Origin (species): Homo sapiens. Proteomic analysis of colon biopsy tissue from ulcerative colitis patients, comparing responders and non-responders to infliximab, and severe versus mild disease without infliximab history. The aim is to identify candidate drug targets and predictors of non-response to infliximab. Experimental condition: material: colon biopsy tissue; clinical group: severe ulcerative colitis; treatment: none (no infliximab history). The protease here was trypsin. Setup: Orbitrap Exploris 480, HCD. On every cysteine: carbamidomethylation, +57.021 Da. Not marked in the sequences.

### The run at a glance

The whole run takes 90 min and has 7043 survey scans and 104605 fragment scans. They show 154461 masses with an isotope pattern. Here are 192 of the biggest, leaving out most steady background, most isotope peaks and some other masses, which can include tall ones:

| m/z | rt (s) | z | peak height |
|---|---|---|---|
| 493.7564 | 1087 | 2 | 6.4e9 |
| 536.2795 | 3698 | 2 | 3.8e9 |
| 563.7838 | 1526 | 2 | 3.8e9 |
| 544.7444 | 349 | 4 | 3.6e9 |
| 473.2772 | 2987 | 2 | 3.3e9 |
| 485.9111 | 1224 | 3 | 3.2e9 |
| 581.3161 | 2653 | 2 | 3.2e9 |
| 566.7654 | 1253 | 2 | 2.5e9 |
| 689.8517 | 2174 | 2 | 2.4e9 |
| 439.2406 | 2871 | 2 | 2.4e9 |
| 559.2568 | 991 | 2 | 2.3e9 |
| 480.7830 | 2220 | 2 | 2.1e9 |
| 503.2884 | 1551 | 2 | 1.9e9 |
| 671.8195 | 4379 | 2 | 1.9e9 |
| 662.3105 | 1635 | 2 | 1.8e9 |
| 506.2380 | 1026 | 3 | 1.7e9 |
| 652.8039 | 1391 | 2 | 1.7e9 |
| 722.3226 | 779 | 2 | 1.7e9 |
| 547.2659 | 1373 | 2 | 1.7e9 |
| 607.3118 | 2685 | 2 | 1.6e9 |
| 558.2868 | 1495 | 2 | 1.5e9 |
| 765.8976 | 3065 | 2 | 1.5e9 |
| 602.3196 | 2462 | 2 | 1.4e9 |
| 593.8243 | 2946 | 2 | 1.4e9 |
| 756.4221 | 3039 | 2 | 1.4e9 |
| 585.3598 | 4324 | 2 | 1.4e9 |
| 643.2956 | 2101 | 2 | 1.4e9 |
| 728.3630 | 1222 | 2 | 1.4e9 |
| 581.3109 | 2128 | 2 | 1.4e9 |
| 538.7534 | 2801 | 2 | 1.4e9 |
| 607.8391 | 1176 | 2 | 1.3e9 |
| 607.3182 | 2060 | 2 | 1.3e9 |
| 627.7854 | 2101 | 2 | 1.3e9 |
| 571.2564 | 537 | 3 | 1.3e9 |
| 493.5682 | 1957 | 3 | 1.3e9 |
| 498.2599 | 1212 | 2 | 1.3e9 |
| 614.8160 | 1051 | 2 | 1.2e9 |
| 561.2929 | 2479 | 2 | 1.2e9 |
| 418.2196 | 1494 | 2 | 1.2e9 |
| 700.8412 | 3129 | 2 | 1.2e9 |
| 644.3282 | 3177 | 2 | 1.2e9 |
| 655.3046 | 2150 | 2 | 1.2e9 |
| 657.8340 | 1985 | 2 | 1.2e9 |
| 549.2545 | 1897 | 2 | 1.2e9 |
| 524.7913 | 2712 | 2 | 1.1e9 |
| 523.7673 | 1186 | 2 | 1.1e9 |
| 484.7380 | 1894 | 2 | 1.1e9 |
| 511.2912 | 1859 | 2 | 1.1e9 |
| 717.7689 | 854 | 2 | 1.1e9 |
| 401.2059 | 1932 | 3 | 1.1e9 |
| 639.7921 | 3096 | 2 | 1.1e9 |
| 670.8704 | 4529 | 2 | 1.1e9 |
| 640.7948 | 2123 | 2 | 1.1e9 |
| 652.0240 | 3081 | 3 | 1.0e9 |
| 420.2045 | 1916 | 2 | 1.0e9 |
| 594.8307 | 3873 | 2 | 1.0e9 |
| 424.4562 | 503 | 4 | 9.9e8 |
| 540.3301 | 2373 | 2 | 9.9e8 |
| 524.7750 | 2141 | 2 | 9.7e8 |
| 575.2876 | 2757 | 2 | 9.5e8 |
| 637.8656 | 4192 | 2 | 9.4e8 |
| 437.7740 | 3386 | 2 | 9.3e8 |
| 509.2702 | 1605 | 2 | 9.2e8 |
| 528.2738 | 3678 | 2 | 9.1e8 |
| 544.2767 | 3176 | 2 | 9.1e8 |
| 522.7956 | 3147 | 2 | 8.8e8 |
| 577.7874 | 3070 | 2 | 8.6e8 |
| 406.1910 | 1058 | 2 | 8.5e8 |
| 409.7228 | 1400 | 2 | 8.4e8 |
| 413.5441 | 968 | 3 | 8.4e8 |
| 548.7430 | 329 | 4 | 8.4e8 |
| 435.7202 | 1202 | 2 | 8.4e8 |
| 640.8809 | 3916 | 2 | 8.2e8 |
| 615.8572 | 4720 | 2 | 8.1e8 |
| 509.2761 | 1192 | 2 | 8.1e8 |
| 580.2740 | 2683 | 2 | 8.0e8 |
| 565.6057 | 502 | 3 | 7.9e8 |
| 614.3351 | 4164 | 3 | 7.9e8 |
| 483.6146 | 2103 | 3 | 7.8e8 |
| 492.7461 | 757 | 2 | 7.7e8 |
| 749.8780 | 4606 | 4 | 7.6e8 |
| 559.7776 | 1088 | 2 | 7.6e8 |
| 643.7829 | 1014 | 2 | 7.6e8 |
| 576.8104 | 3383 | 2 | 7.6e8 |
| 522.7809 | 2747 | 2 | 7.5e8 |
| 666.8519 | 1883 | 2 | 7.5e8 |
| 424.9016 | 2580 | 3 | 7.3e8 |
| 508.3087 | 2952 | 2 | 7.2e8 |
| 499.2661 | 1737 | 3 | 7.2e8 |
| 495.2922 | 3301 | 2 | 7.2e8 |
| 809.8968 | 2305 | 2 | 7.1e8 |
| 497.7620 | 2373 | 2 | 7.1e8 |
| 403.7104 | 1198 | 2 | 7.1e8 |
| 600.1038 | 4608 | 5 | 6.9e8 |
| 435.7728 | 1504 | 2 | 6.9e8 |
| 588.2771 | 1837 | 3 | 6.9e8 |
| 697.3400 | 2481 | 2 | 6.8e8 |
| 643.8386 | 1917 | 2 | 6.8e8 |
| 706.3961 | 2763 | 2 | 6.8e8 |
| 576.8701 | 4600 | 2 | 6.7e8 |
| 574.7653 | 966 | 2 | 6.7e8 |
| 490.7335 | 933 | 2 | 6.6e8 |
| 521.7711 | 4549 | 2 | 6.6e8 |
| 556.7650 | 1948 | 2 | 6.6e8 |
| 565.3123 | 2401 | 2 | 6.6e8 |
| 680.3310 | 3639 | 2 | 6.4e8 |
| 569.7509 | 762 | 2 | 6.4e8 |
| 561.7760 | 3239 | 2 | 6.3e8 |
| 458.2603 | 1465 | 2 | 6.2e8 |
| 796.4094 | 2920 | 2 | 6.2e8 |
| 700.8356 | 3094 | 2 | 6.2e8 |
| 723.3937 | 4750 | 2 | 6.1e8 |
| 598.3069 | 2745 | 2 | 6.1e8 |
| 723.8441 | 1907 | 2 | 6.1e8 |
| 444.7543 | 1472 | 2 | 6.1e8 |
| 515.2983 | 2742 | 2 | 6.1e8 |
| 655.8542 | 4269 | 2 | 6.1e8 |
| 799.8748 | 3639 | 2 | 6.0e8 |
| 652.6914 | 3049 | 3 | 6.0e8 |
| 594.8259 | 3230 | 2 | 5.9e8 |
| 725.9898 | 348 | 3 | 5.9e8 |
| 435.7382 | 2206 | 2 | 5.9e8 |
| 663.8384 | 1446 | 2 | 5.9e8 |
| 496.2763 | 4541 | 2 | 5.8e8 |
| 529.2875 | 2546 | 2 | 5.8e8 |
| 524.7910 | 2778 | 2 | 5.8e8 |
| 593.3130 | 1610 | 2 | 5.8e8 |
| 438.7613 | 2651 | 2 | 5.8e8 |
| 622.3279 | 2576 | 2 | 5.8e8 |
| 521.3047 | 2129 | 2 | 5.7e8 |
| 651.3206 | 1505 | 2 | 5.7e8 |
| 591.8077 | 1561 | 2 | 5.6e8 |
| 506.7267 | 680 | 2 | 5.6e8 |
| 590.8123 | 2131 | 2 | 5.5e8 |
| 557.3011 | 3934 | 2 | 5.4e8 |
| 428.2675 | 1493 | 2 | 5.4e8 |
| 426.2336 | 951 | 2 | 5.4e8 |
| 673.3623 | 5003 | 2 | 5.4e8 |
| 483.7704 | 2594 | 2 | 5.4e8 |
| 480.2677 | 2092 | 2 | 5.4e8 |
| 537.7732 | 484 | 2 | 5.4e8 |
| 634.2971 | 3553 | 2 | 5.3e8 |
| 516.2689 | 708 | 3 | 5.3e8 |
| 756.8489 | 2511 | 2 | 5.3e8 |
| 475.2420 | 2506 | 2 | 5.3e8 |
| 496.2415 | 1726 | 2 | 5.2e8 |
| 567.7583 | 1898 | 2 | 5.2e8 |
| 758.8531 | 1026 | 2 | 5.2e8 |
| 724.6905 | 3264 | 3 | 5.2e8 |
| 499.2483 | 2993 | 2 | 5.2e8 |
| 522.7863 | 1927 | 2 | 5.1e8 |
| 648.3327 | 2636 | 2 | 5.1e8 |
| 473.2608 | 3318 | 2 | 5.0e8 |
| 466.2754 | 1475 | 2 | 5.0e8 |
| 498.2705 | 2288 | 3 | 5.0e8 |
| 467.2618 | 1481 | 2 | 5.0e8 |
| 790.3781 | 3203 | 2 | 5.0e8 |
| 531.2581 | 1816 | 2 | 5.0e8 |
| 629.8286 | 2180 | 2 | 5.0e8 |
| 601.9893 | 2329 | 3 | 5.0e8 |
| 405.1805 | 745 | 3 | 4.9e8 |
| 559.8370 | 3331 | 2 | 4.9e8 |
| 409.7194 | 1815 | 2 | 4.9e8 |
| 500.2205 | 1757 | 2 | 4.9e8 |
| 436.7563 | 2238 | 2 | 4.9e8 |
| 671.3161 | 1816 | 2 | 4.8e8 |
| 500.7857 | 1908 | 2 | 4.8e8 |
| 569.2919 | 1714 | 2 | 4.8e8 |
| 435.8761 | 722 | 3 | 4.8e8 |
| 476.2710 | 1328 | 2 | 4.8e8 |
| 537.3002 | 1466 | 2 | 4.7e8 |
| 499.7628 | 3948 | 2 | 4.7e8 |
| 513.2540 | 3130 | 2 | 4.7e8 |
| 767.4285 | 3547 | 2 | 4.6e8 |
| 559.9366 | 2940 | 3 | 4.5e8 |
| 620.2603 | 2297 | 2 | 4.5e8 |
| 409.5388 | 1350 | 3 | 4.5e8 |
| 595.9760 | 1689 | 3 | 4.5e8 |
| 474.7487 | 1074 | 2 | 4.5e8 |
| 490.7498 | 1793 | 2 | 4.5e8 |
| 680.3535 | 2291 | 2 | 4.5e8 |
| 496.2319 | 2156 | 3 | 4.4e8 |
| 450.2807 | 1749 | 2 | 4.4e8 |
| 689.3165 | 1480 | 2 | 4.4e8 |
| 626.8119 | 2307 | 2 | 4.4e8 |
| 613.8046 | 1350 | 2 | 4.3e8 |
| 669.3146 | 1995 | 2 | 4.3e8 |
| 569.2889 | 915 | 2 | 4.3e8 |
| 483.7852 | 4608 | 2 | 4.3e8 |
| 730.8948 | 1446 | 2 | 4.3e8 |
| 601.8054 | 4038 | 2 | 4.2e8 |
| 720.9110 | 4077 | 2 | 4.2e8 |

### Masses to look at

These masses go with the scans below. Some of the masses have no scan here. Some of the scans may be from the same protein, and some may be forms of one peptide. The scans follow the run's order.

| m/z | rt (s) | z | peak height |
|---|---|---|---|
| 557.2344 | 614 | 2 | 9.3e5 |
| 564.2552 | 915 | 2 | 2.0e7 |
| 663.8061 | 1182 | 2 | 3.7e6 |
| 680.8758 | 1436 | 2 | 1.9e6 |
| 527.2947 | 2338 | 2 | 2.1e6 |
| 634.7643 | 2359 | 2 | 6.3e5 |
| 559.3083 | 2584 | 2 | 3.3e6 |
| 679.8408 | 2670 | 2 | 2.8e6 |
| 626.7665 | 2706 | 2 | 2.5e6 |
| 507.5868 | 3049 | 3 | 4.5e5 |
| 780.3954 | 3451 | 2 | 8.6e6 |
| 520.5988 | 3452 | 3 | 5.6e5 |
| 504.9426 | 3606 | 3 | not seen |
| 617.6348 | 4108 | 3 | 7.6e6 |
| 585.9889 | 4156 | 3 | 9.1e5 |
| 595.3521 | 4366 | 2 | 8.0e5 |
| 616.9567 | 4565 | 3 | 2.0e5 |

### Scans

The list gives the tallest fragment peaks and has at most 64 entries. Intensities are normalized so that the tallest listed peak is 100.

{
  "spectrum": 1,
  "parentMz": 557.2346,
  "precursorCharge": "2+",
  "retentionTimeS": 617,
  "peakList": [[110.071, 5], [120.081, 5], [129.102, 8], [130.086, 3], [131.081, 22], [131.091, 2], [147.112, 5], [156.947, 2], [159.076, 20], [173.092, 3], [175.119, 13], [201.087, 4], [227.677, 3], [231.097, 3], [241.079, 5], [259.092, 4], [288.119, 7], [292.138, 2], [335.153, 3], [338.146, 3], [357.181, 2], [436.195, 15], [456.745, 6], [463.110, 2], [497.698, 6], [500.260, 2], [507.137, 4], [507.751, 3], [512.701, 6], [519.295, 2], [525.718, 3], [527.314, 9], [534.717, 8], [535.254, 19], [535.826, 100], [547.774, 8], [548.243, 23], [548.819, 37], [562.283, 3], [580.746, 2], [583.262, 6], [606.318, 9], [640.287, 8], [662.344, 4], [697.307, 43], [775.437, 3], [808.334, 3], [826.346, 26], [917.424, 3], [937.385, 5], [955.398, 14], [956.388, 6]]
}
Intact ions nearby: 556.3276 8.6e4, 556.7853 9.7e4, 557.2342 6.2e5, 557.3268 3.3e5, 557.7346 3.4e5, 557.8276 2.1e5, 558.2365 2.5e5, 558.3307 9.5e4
Potential peptides:
  SAEEGGFTCR 0.99
Protein: Sialic acid-binding Ig-like lectin 5 (SIGLEC5, O15389)
Fragment assignments: {"imm. F": 120.081, "a2": 131.081, "b2": 159.076, "y1": 175.119, "b3": 288.119, "y2": 335.153, "y3": 436.195, "y4": 583.262, "y5": 640.287, "y6": 697.307, "y7-H2O": 808.334, "y7": 826.346, "y8-H2O": 937.385, "y8": 955.398}

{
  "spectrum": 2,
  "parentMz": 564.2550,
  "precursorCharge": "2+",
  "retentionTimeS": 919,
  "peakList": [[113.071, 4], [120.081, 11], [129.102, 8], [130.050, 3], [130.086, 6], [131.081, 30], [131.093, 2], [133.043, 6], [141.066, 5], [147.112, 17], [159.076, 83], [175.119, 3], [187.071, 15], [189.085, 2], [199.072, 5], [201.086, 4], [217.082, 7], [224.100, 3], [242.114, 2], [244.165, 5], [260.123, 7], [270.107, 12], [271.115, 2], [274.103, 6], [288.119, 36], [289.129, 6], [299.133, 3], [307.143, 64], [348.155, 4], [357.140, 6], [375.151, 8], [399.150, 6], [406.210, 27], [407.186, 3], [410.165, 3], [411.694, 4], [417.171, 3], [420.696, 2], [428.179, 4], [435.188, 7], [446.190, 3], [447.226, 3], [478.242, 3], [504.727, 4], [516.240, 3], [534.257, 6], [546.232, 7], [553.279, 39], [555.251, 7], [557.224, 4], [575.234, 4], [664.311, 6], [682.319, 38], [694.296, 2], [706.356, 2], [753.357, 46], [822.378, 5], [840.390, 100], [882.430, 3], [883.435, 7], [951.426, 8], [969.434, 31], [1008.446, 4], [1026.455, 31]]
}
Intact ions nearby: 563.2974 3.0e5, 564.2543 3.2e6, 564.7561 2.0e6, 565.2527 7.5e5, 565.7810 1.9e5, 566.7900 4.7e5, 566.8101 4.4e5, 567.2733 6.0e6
Potential peptides:
  TGESAEFVCK 0.99
Protein: Complement factor H-related protein 1 (CFHR1, Q03591)
Fragment assignments: {"imm. F": 120.081, "y1-H2O": 129.102, "y1-NH3": 130.086, "a2": 131.081, "imm. C(cam)": 133.043, "b2-H2O": 141.066, "y1": 147.112, "b2": 159.076, "GE internal": 187.071, "ES-CO internal": 189.085, "ES-H2O internal": 199.072, "AE internal": 201.086, "ES internal": 217.082, "a3": 260.123, "b3-H2O": 270.107, "GES internal": 274.103, "b3": 288.119, "y2": 307.143, "AEF internal": 348.155, "b4-H2O": 357.140, "b4": 375.151, "y3": 406.210, "y7-H2O²⁺": 411.694, "y7²⁺": 420.696, "b5-H2O": 428.179, "SAEF internal": 435.188, "b5": 446.190, "AEFV internal": 447.226, "y9-H2O²⁺": 504.727, "y4": 553.279, "p-H2O²⁺": 555.251, "b6-H2O": 557.224, "b6": 575.234, "y5-H2O": 664.311, "y5": 682.319, "y6": 753.357, "y7-H2O": 822.378, "y7": 840.390, "y8-H2O": 951.426, "y8": 969.434, "y9-H2O": 1008.446, "y9": 1026.455}

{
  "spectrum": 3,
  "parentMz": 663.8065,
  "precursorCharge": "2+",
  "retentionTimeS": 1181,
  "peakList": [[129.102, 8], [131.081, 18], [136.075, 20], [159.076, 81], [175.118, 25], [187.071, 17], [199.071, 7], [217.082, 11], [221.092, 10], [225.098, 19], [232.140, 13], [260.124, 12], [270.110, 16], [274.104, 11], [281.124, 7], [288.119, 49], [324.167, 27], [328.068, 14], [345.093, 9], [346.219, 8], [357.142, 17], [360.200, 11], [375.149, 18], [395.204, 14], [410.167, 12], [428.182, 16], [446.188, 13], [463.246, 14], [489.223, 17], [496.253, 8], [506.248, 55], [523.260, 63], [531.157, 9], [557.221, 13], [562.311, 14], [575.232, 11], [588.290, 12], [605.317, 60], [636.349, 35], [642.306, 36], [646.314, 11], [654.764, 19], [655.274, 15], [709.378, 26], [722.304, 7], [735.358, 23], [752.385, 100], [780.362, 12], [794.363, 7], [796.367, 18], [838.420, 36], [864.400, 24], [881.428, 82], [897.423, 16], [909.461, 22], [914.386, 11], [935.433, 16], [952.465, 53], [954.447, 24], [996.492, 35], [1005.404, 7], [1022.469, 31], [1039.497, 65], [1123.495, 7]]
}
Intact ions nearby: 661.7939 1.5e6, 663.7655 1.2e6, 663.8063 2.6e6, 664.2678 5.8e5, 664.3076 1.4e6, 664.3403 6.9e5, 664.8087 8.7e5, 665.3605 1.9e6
Against scan 2, the neutral mass is about 199.10 Da heavier. The peaks in common include that scan's b2, b3, b4, b5 and b6. Shifted by that mass: scan 2's y1 to 346.219 (y2 here), y2 to 506.248 (y3 here), y3 to 605.317 (y4 here), y4 to 752.385 (y5 here), y5 to 881.428 (y6 here).
Potential peptides:
  TGESAEFVCK[Carbamyl]R 0.90
Protein: Complement factor H-related protein 1 (CFHR1, Q03591)
Fragment assignments: {"a2": 131.081, "b2": 159.076, "y1": 175.118, "GE internal": 187.071, "ES-H2O internal": 199.071, "ES internal": 217.082, "a3": 260.124, "b3-H2O": 270.110, "GES internal": 274.104, "b3": 288.119, "y2": 346.219, "b4-H2O": 357.142, "b4": 375.149, "b5": 446.188, "y3-NH3": 489.223, "y3": 506.248, "b6-H2O": 557.221, "b6": 575.232, "y4-NH3": 588.290, "y4": 605.317, "b7": 722.304, "y5-NH3": 735.358, "y5": 752.385, "y6-NH3": 864.400, "y6": 881.428, "y7-NH3": 935.433, "y7": 952.465, "y8-NH3": 1022.469, "y8": 1039.497}

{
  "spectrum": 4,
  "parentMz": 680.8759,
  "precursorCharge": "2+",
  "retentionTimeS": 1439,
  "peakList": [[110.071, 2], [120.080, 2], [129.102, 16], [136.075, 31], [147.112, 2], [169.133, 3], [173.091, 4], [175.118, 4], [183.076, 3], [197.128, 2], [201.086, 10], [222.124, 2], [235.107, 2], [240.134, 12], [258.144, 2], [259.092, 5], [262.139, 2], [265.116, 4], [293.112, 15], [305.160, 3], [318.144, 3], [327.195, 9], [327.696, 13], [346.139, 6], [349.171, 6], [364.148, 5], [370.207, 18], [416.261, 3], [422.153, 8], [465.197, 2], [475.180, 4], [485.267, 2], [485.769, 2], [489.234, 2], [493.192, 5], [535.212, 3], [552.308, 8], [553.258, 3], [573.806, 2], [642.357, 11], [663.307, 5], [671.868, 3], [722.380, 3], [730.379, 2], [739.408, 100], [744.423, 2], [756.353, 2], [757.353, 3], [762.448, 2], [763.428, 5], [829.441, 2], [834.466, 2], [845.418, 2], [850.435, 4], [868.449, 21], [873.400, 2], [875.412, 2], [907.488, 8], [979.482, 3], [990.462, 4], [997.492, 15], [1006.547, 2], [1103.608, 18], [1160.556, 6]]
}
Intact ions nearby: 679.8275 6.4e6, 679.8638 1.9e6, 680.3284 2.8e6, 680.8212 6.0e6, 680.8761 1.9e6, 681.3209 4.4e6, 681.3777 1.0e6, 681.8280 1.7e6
Potential peptides:
  EKPVYELQVQK 0.99
Protein: Sialic acid-binding Ig-like lectin 5 (SIGLEC5, O15389) (or a close relative)
Fragment assignments: {"y1-H2O": 129.102, "imm. Y": 136.075, "y1": 147.112, "b2-H2O": 240.134, "b2": 258.144, "y4-NH3": 485.267, "PVYE internal": 489.234, "y9²⁺": 552.308, "p-H2O²⁺": 671.868, "PVYELQ internal": 730.379, "y6": 744.423, "y7": 907.488, "y8": 1006.547, "y9": 1103.608}

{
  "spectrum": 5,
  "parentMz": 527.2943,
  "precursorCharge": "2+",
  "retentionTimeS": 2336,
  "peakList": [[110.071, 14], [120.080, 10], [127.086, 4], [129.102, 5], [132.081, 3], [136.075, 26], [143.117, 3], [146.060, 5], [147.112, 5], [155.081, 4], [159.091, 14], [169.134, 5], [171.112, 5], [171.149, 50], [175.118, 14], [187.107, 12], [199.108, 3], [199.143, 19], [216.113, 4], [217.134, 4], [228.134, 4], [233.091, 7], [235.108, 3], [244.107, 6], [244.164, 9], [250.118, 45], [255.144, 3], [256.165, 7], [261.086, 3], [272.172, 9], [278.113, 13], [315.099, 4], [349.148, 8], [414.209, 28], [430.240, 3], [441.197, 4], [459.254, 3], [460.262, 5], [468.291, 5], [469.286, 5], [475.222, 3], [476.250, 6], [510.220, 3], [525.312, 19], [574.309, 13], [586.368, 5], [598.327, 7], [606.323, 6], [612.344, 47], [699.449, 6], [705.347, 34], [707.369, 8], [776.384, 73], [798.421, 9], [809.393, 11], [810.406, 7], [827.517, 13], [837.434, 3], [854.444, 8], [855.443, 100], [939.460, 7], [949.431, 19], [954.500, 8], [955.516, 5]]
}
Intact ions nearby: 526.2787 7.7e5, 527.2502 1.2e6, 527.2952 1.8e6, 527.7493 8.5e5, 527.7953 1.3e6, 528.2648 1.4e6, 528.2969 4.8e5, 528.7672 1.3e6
Potential peptides:
  VVGWSGPVPR 0.99
Protein: Host cell factor 1 (HCFC1, P51610)
Fragment assignments: {"imm. W": 159.091, "a2": 171.149, "y1": 175.118, "b2": 199.143, "y2-NH3": 255.144, "b3": 256.165, "y2": 272.172, "y4": 468.291, "y5": 525.312, "y6": 612.344, "y7": 798.421, "y8-H2O": 837.434, "y8": 855.443}

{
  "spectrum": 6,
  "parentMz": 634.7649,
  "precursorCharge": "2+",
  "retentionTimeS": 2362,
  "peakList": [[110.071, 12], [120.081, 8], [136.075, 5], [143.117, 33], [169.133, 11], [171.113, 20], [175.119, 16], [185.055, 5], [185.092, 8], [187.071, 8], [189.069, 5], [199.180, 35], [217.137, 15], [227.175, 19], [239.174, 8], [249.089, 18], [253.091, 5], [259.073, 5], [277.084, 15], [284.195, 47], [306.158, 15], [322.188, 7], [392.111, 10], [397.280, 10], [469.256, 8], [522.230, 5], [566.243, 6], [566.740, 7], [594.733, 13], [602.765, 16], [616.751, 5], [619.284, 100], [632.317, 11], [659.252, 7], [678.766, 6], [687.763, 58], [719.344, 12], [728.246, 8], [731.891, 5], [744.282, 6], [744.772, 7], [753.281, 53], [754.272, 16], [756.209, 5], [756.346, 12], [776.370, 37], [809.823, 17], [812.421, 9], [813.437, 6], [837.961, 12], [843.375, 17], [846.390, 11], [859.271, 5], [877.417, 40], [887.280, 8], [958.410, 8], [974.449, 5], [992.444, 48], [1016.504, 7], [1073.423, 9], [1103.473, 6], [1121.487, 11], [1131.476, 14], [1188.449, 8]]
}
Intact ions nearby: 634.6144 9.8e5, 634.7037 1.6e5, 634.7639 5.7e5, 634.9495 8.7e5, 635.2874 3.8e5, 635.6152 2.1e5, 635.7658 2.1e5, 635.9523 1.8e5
Potential peptides:
  M[Oxidation]EDTGSYFFR 0.99
Protein: Sialic acid-binding Ig-like lectin 5 (SIGLEC5, O15389) (or a close relative)
Fragment assignments: {"imm. F": 120.081, "imm. Y": 136.075, "y1": 175.119, "a2": 249.089, "b2-H2O": 259.073, "b2": 277.084, "y2": 322.188, "b3": 392.111, "y3": 469.256, "p-CH4SO²⁺": 602.765, "y4": 632.317, "y5": 719.344, "y6": 776.370, "y7": 877.417, "y8": 992.444, "y9-H2O": 1103.473, "y9": 1121.487}
Probably mixed in: GIIIMGEDDDSHPSEMR (3+, m/z 634.61): b2 171.113, b3 284.195, y2 306.158, b4 397.280, y4 522.230, y5 619.284, y6 756.346, y7 843.375, y9 1073.423, y10 1188.449

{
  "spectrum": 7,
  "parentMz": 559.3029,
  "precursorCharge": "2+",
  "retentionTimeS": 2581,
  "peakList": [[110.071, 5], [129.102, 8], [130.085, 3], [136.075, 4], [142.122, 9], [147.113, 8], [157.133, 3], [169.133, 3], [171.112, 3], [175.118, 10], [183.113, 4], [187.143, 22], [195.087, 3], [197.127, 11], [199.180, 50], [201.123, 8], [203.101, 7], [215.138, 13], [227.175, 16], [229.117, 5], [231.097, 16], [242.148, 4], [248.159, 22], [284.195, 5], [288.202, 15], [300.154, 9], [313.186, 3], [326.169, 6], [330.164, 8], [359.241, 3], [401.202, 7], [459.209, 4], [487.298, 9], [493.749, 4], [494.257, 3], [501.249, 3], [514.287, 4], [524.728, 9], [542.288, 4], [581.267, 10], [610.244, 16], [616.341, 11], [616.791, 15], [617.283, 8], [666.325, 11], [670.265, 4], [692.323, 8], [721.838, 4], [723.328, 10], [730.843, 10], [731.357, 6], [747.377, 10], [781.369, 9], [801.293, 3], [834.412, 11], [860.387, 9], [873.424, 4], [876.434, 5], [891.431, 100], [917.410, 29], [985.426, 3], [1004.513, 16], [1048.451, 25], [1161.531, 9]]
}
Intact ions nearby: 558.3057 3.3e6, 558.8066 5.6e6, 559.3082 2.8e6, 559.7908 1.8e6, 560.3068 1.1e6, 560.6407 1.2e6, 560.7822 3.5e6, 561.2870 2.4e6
Potential peptides:
  LLGSMEQALR 0.99
Protein: Hexokinase-3 (HK3, P52790)
Fragment assignments: {"y1": 175.118, "a2": 199.180, "b2": 227.175, "b3": 284.195, "y2": 288.202, "QAL internal": 313.186, "y3": 359.241, "y4": 487.298, "y5": 616.341, "y6": 747.377, "y7": 834.412, "y8-H2O": 873.424, "y8": 891.431, "y9": 1004.513}

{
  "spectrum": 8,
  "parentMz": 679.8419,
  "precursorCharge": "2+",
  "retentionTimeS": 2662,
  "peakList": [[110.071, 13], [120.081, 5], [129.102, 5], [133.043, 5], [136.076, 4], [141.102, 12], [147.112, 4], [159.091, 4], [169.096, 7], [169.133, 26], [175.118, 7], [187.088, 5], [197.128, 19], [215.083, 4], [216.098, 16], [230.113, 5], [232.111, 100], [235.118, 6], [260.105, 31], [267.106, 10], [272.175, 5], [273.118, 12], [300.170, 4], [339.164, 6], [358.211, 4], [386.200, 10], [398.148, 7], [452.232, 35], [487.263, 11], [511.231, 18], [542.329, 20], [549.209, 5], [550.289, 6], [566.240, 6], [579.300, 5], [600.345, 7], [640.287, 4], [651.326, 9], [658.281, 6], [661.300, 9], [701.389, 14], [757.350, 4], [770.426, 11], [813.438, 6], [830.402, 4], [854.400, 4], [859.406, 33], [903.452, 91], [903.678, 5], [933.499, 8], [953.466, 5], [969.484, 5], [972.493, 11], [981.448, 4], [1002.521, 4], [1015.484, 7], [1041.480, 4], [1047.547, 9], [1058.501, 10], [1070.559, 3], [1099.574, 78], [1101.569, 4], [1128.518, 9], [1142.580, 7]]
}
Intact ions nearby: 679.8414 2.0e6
Potential peptides:
  CVPVPGESTWVK 0.60
Protein: Mini-chromosome maintenance complex-binding protein (MCMBP, Q9BTE3), if the peptide is right
Fragment assignments: {"y1-H2O": 129.102, "a1": 133.043, "y1": 147.112, "imm. W": 159.091, "VP-CO internal": 169.133, "VP internal": 197.128, "a2": 232.111, "b2": 260.105, "y8²⁺": 452.232, "y10²⁺": 550.289, "PGESTW internal": 658.281, "y8": 903.452, "y9": 1002.521, "y10": 1099.574}

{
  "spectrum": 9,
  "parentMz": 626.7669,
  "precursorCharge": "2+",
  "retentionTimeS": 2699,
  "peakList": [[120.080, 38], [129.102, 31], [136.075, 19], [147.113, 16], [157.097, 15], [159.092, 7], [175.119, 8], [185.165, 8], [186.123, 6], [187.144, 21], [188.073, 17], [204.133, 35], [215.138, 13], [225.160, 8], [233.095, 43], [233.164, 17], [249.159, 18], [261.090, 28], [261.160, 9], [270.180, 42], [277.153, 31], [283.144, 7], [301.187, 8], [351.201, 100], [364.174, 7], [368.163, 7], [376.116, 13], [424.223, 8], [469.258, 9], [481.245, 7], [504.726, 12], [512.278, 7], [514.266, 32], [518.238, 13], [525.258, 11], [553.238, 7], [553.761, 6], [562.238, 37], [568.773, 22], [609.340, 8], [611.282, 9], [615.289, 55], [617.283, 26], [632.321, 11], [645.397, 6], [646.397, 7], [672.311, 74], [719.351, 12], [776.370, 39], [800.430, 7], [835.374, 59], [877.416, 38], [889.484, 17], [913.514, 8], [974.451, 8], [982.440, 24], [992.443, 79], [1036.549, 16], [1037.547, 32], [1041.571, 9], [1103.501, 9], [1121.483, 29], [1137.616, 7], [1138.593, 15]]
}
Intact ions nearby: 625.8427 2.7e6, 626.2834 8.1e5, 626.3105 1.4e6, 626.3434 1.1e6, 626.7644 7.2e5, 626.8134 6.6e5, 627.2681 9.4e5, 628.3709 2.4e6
Compared with scan 6, this peptide measures about 16.00 Da lighter. The peaks in common include scan 6's y1, y3, y4, y5, y6, y7, y8 and y9. Moved by the same mass: scan 6's b2 to 261.090, b3 to 376.116.
Potential peptides:
  MEDTGSYFFR 0.99
Protein: Sialic acid-binding Ig-like lectin 5 (SIGLEC5, O15389) (or a close relative)
Fragment assignments: {"imm. F": 120.080, "imm. Y": 136.075, "y1": 175.119, "a2": 233.095, "b2": 261.090, "b3": 376.116, "y3": 469.258, "y4-NH3": 615.289, "y4": 632.321, "y5": 719.351, "y6": 776.370, "y7": 877.416, "y8": 992.443, "y9": 1121.483}
Probably mixed in: GVLFYGPPGCGK (2+, m/z 626.31): y1 147.113, b2 157.097, y2 204.133, b3 270.180, y5 518.238, y7 672.311, y8 835.374, y9 982.440

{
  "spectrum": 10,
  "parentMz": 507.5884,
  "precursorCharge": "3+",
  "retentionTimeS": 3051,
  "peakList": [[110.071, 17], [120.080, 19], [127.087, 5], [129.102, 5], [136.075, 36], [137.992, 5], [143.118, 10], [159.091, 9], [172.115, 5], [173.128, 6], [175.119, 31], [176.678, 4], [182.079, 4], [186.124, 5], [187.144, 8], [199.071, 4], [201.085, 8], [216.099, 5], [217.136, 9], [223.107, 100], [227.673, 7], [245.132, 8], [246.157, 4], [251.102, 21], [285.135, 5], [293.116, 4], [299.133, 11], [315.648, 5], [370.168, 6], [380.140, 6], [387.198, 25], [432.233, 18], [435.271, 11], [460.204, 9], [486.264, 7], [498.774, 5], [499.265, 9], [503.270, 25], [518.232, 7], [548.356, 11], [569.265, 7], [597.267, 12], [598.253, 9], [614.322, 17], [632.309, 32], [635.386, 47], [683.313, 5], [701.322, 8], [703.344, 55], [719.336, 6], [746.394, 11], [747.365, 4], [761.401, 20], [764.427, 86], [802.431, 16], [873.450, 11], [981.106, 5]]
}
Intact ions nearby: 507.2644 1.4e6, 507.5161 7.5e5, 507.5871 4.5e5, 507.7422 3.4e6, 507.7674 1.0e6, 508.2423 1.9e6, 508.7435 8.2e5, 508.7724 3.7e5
Potential peptides:
  MLSNTTAVAEAWAR 0.99
Protein: Tubulin alpha-1C chain (TUBA1C, Q9BQE3)
Fragment assignments: {"imm. W": 159.091, "y1": 175.119, "a2": 217.136, "b2": 245.132, "y2": 246.157, "y3": 432.233, "y4": 503.270, "y5": 632.309, "b7-H2O": 701.322, "y6": 703.344, "b7": 719.336, "y7": 802.431, "y8": 873.450}

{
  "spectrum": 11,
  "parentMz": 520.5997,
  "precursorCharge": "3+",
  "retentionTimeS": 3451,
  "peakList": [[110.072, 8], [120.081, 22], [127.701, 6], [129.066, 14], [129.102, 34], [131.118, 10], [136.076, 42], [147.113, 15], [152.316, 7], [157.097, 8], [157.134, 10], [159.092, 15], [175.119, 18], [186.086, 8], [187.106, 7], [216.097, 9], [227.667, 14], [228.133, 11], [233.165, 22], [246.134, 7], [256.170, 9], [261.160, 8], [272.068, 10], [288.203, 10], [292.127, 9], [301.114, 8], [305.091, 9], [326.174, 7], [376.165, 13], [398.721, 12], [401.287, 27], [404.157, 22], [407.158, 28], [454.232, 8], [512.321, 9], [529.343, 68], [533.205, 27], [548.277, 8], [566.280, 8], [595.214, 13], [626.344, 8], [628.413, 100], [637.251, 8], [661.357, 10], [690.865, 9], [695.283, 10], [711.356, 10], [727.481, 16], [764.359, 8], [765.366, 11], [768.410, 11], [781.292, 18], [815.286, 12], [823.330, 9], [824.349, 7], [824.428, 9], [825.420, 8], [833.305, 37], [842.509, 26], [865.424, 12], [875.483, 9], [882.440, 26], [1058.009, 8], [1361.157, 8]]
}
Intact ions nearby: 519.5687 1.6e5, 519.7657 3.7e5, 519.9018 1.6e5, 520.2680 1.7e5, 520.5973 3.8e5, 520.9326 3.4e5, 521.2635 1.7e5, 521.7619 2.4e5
Potential peptides:
  CSGVEGQDVVQLLR 0.99
Protein: Hexokinase-3 (HK3, P52790)
Fragment assignments: {"y1": 175.119, "y2": 288.203, "GQD internal": 301.114, "b3": 305.091, "a4": 376.165, "y3": 401.287, "b4": 404.157, "y4-NH3": 512.321, "y4": 529.343, "b5": 533.205, "y5": 628.413, "y6": 727.481, "b8": 833.305, "y7": 842.509}

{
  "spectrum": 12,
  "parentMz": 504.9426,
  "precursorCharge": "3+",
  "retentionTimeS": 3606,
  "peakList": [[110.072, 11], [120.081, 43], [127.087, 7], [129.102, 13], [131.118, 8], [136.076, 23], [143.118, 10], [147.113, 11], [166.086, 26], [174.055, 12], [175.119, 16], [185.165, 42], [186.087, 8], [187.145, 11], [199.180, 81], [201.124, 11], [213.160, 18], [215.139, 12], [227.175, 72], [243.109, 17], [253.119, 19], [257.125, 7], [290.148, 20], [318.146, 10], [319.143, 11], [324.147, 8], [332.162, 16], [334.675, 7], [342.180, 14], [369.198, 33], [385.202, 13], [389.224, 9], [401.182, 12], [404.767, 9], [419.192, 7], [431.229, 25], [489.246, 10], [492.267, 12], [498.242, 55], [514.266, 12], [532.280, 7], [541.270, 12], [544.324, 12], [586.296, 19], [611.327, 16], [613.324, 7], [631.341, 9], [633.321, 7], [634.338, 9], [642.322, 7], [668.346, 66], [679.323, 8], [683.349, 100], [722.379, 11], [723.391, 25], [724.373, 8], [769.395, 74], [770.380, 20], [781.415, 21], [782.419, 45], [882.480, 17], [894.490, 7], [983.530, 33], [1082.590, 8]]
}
Potential peptides:
  VLW[Dioxidation]VTLTGIEGHR 0.90
Protein: Hexokinase-3 (HK3, P52790)
Fragment assignments: {"imm. H": 110.072, "y1": 175.119, "a2": 185.165, "b2": 213.160, "y6²⁺": 334.675, "y3": 369.198, "y7²⁺": 385.202, "W[Dioxidation]VT-H2O internal": 401.182, "W[Dioxidation]VT internal": 419.192, "b3": 431.229, "y9²⁺": 492.267, "y4": 498.242, "LW[Dioxidation]VT internal": 532.280, "y5": 611.327, "b5": 631.341, "y11-NH3²⁺": 642.322, "y6": 668.346, "y7": 769.395, "y8": 882.480, "y9": 983.530, "y10": 1082.590}

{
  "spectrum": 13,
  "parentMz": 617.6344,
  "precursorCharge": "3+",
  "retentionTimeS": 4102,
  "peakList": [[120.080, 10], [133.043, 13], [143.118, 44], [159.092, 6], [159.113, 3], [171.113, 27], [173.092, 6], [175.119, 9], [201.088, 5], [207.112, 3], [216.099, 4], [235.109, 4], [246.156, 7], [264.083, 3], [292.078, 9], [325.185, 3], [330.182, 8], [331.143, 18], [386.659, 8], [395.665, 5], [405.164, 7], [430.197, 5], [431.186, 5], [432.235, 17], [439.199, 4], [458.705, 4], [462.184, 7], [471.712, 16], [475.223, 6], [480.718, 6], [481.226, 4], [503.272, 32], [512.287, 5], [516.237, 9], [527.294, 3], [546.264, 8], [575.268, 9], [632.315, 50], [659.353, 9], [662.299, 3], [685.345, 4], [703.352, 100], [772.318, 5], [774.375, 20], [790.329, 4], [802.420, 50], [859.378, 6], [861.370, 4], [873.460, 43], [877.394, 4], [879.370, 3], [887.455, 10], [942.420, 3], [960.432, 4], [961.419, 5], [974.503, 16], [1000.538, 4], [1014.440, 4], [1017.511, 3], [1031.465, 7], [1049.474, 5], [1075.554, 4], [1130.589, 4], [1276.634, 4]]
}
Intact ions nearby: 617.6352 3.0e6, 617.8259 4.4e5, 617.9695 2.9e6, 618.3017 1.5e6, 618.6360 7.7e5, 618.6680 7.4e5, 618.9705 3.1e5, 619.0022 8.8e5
Against scan 10, the neutral mass is about 330.14 Da heavier. Recurring here: that scan's y1, y2, y3, y4, y5, y6, y7 and y8. Moved by the same mass: scan 10's b2 to 575.268 (b5 here), b7 to 1049.474 (b10 here).
Potential peptides:
  AVCMLSNTTAVAEAWAR 0.99
Protein: Tubulin alpha-1C chain (TUBA1C, Q9BQE3)
Fragment assignments: {"imm. C(cam)": 133.043, "a2": 143.118, "imm. W": 159.092, "b2": 171.113, "TA internal": 173.092, "y1": 175.119, "AE internal": 201.088, "NT internal": 216.099, "y2": 246.156, "CM-CO internal": 264.083, "CM internal": 292.078, "b3": 331.143, "CML internal": 405.164, "y3": 432.235, "b4": 462.184, "y4": 503.272, "b5": 575.268, "y5": 632.315, "b6": 662.299, "y6-H2O": 685.345, "y6": 703.352, "y7": 802.420, "b8-H2O": 859.378, "y8": 873.460, "b8": 877.394, "b9-H2O": 960.432, "b9-NH3": 961.419, "y9": 974.503, "b10-H2O": 1031.465, "b10": 1049.474, "y10": 1075.554, "y12": 1276.634}
Probably mixed in: FSLIDLAGNER (2+, m/z 617.82): b2 235.109, y4 475.223, y5 546.264, y7 774.375, y8 887.455, y9 1000.538

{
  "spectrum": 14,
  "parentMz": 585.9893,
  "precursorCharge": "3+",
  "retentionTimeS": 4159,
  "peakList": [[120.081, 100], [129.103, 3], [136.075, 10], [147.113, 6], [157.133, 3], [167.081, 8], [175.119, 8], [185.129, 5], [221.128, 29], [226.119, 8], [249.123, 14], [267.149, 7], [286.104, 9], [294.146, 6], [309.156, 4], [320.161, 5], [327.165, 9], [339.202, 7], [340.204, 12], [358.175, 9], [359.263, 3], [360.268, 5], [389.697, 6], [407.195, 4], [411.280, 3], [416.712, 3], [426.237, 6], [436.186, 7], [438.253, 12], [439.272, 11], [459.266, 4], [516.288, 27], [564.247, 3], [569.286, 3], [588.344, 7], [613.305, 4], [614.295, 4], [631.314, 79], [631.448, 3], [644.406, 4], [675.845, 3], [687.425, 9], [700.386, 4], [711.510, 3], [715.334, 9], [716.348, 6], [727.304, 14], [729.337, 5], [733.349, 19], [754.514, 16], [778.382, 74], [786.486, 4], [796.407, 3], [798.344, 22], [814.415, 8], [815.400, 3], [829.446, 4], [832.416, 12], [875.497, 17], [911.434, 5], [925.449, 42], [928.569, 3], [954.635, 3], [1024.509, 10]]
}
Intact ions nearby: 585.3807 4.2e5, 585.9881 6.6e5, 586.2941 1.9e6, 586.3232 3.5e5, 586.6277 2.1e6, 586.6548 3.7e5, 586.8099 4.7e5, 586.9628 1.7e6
Potential peptides:
  AAQLCGAGVAAVVEK[Carbamyl]IR 0.40
Protein: Hexokinase-3 (HK3, P52790), if the peptide is right
Fragment assignments: {"y1": 175.119, "y4": 588.344, "y5": 687.425, "b8": 729.337, "y6": 786.486, "y8": 928.569}

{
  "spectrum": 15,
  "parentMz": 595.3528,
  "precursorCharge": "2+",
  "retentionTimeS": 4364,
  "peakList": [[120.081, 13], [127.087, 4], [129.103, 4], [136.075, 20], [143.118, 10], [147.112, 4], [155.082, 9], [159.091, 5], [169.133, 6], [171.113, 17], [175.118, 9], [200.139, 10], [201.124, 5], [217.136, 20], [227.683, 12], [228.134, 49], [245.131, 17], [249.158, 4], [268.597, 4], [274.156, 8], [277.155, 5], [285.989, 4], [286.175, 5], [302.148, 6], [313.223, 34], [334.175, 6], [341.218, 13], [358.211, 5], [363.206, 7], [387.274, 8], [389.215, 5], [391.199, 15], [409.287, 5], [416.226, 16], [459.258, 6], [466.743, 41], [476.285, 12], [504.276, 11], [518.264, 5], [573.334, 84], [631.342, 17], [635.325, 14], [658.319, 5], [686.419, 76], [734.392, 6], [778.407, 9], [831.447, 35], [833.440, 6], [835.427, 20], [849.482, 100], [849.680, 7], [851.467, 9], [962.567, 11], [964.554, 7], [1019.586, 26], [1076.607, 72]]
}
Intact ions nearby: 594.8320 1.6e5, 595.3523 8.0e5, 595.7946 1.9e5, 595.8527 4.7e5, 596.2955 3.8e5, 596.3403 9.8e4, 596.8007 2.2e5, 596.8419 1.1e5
Potential peptides:
  IGGLYLGELVR 0.99
Protein: Hexokinase-3 (HK3, P52790)
Fragment assignments: {"imm. Y": 136.075, "a2": 143.118, "b2": 171.113, "y1": 175.118, "a3": 200.139, "b3": 228.134, "LY-CO internal": 249.158, "LY internal": 277.155, "a4": 313.223, "GLY internal": 334.175, "b4": 341.218, "y3": 387.274, "GGLY internal": 391.199, "a5": 476.285, "b5": 504.276, "y5": 573.334, "y6": 686.419, "y7": 849.482, "y8": 962.567, "y9": 1019.586, "y10": 1076.607}

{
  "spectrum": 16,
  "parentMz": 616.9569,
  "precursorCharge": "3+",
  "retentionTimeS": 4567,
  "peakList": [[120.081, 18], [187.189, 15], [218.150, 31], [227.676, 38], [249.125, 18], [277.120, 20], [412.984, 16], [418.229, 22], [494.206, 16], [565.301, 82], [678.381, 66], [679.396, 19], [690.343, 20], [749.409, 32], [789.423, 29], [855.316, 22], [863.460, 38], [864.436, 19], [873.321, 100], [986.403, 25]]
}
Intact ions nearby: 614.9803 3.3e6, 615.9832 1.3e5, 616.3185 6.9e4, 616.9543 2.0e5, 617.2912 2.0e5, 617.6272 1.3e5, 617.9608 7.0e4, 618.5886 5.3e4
Potential peptides:
  ECHSMLDINALFAEAK 0.90
Protein: Biogenesis of lysosome-related organelles complex 1 subunit 6 (BLOC1S6, Q9UL45)
Fragment assignments: {"imm. F": 120.081, "y2": 218.150, "y4": 418.229, "y5": 565.301, "y6": 678.381, "b7-H2O": 855.316, "y8": 863.460, "b7": 873.321, "b8": 986.403}

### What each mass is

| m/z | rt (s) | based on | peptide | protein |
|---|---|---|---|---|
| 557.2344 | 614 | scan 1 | SAEEGGFTCR | SIGLEC5 |
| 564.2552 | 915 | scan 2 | TGESAEFVCK | CFHR1 |
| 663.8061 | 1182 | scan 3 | TGESAEFVCK[Carbamyl]R | CFHR1 |
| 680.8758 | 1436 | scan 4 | EKPVYELQVQK | SIGLEC5 (or a close relative) |
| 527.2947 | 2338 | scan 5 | VVGWSGPVPR | HCFC1 |
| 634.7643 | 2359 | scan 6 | M[Oxidation]EDTGSYFFR | SIGLEC5 (or a close relative) |
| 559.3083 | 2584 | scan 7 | LLGSMEQALR | HK3 |
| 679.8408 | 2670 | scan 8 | CVPVPGESTWVK (uncertain) | MCMBP, if the peptide is right |
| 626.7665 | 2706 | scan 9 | MEDTGSYFFR | SIGLEC5 (or a close relative) |
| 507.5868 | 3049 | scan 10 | MLSNTTAVAEAWAR | TUBA1C |
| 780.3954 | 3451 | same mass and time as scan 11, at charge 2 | CSGVEGQDVVQLLR | HK3 |
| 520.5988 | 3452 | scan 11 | CSGVEGQDVVQLLR | HK3 |
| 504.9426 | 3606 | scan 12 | VLW[Dioxidation]VTLTGIEGHR | HK3 |
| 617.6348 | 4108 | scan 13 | AVCMLSNTTAVAEAWAR | TUBA1C |
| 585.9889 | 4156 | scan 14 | AAQLCGAGVAAVVEK[Carbamyl]IR (only a guess) | HK3, if the peptide is right |
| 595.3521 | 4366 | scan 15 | IGGLYLGELVR | HK3 |
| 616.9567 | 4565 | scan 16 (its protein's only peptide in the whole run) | ECHSMLDINALFAEAK | BLOC1S6 (rests on one peptide) |

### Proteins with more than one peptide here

- Scans 1, 4, 6 and 9: 3 peptides of Sialic acid-binding Ig-like lectin 5 (SIGLEC5, O15389). These scans cover residues 17-27, 110-119 and 306-315 of its 551 residues. 2 of the peptides could also come from a close relative.
- Scans 2 and 3: 2 peptides of Complement factor H-related protein 1 (CFHR1, Q03591). These scans cover residues 292-302 of its 330 residues.
- Scans 7, 11, 12 and 15: 4 peptides of Hexokinase-3 (HK3, P52790). These scans cover residues 54-63, 105-117, 190-203 and 310-320 of its 923 residues. Scan 14 may belong here too.
- Scans 10 and 13: 2 peptides of Tubulin alpha-1C chain (TUBA1C, Q9BQE3). These scans cover residues 374-390 of its 449 residues.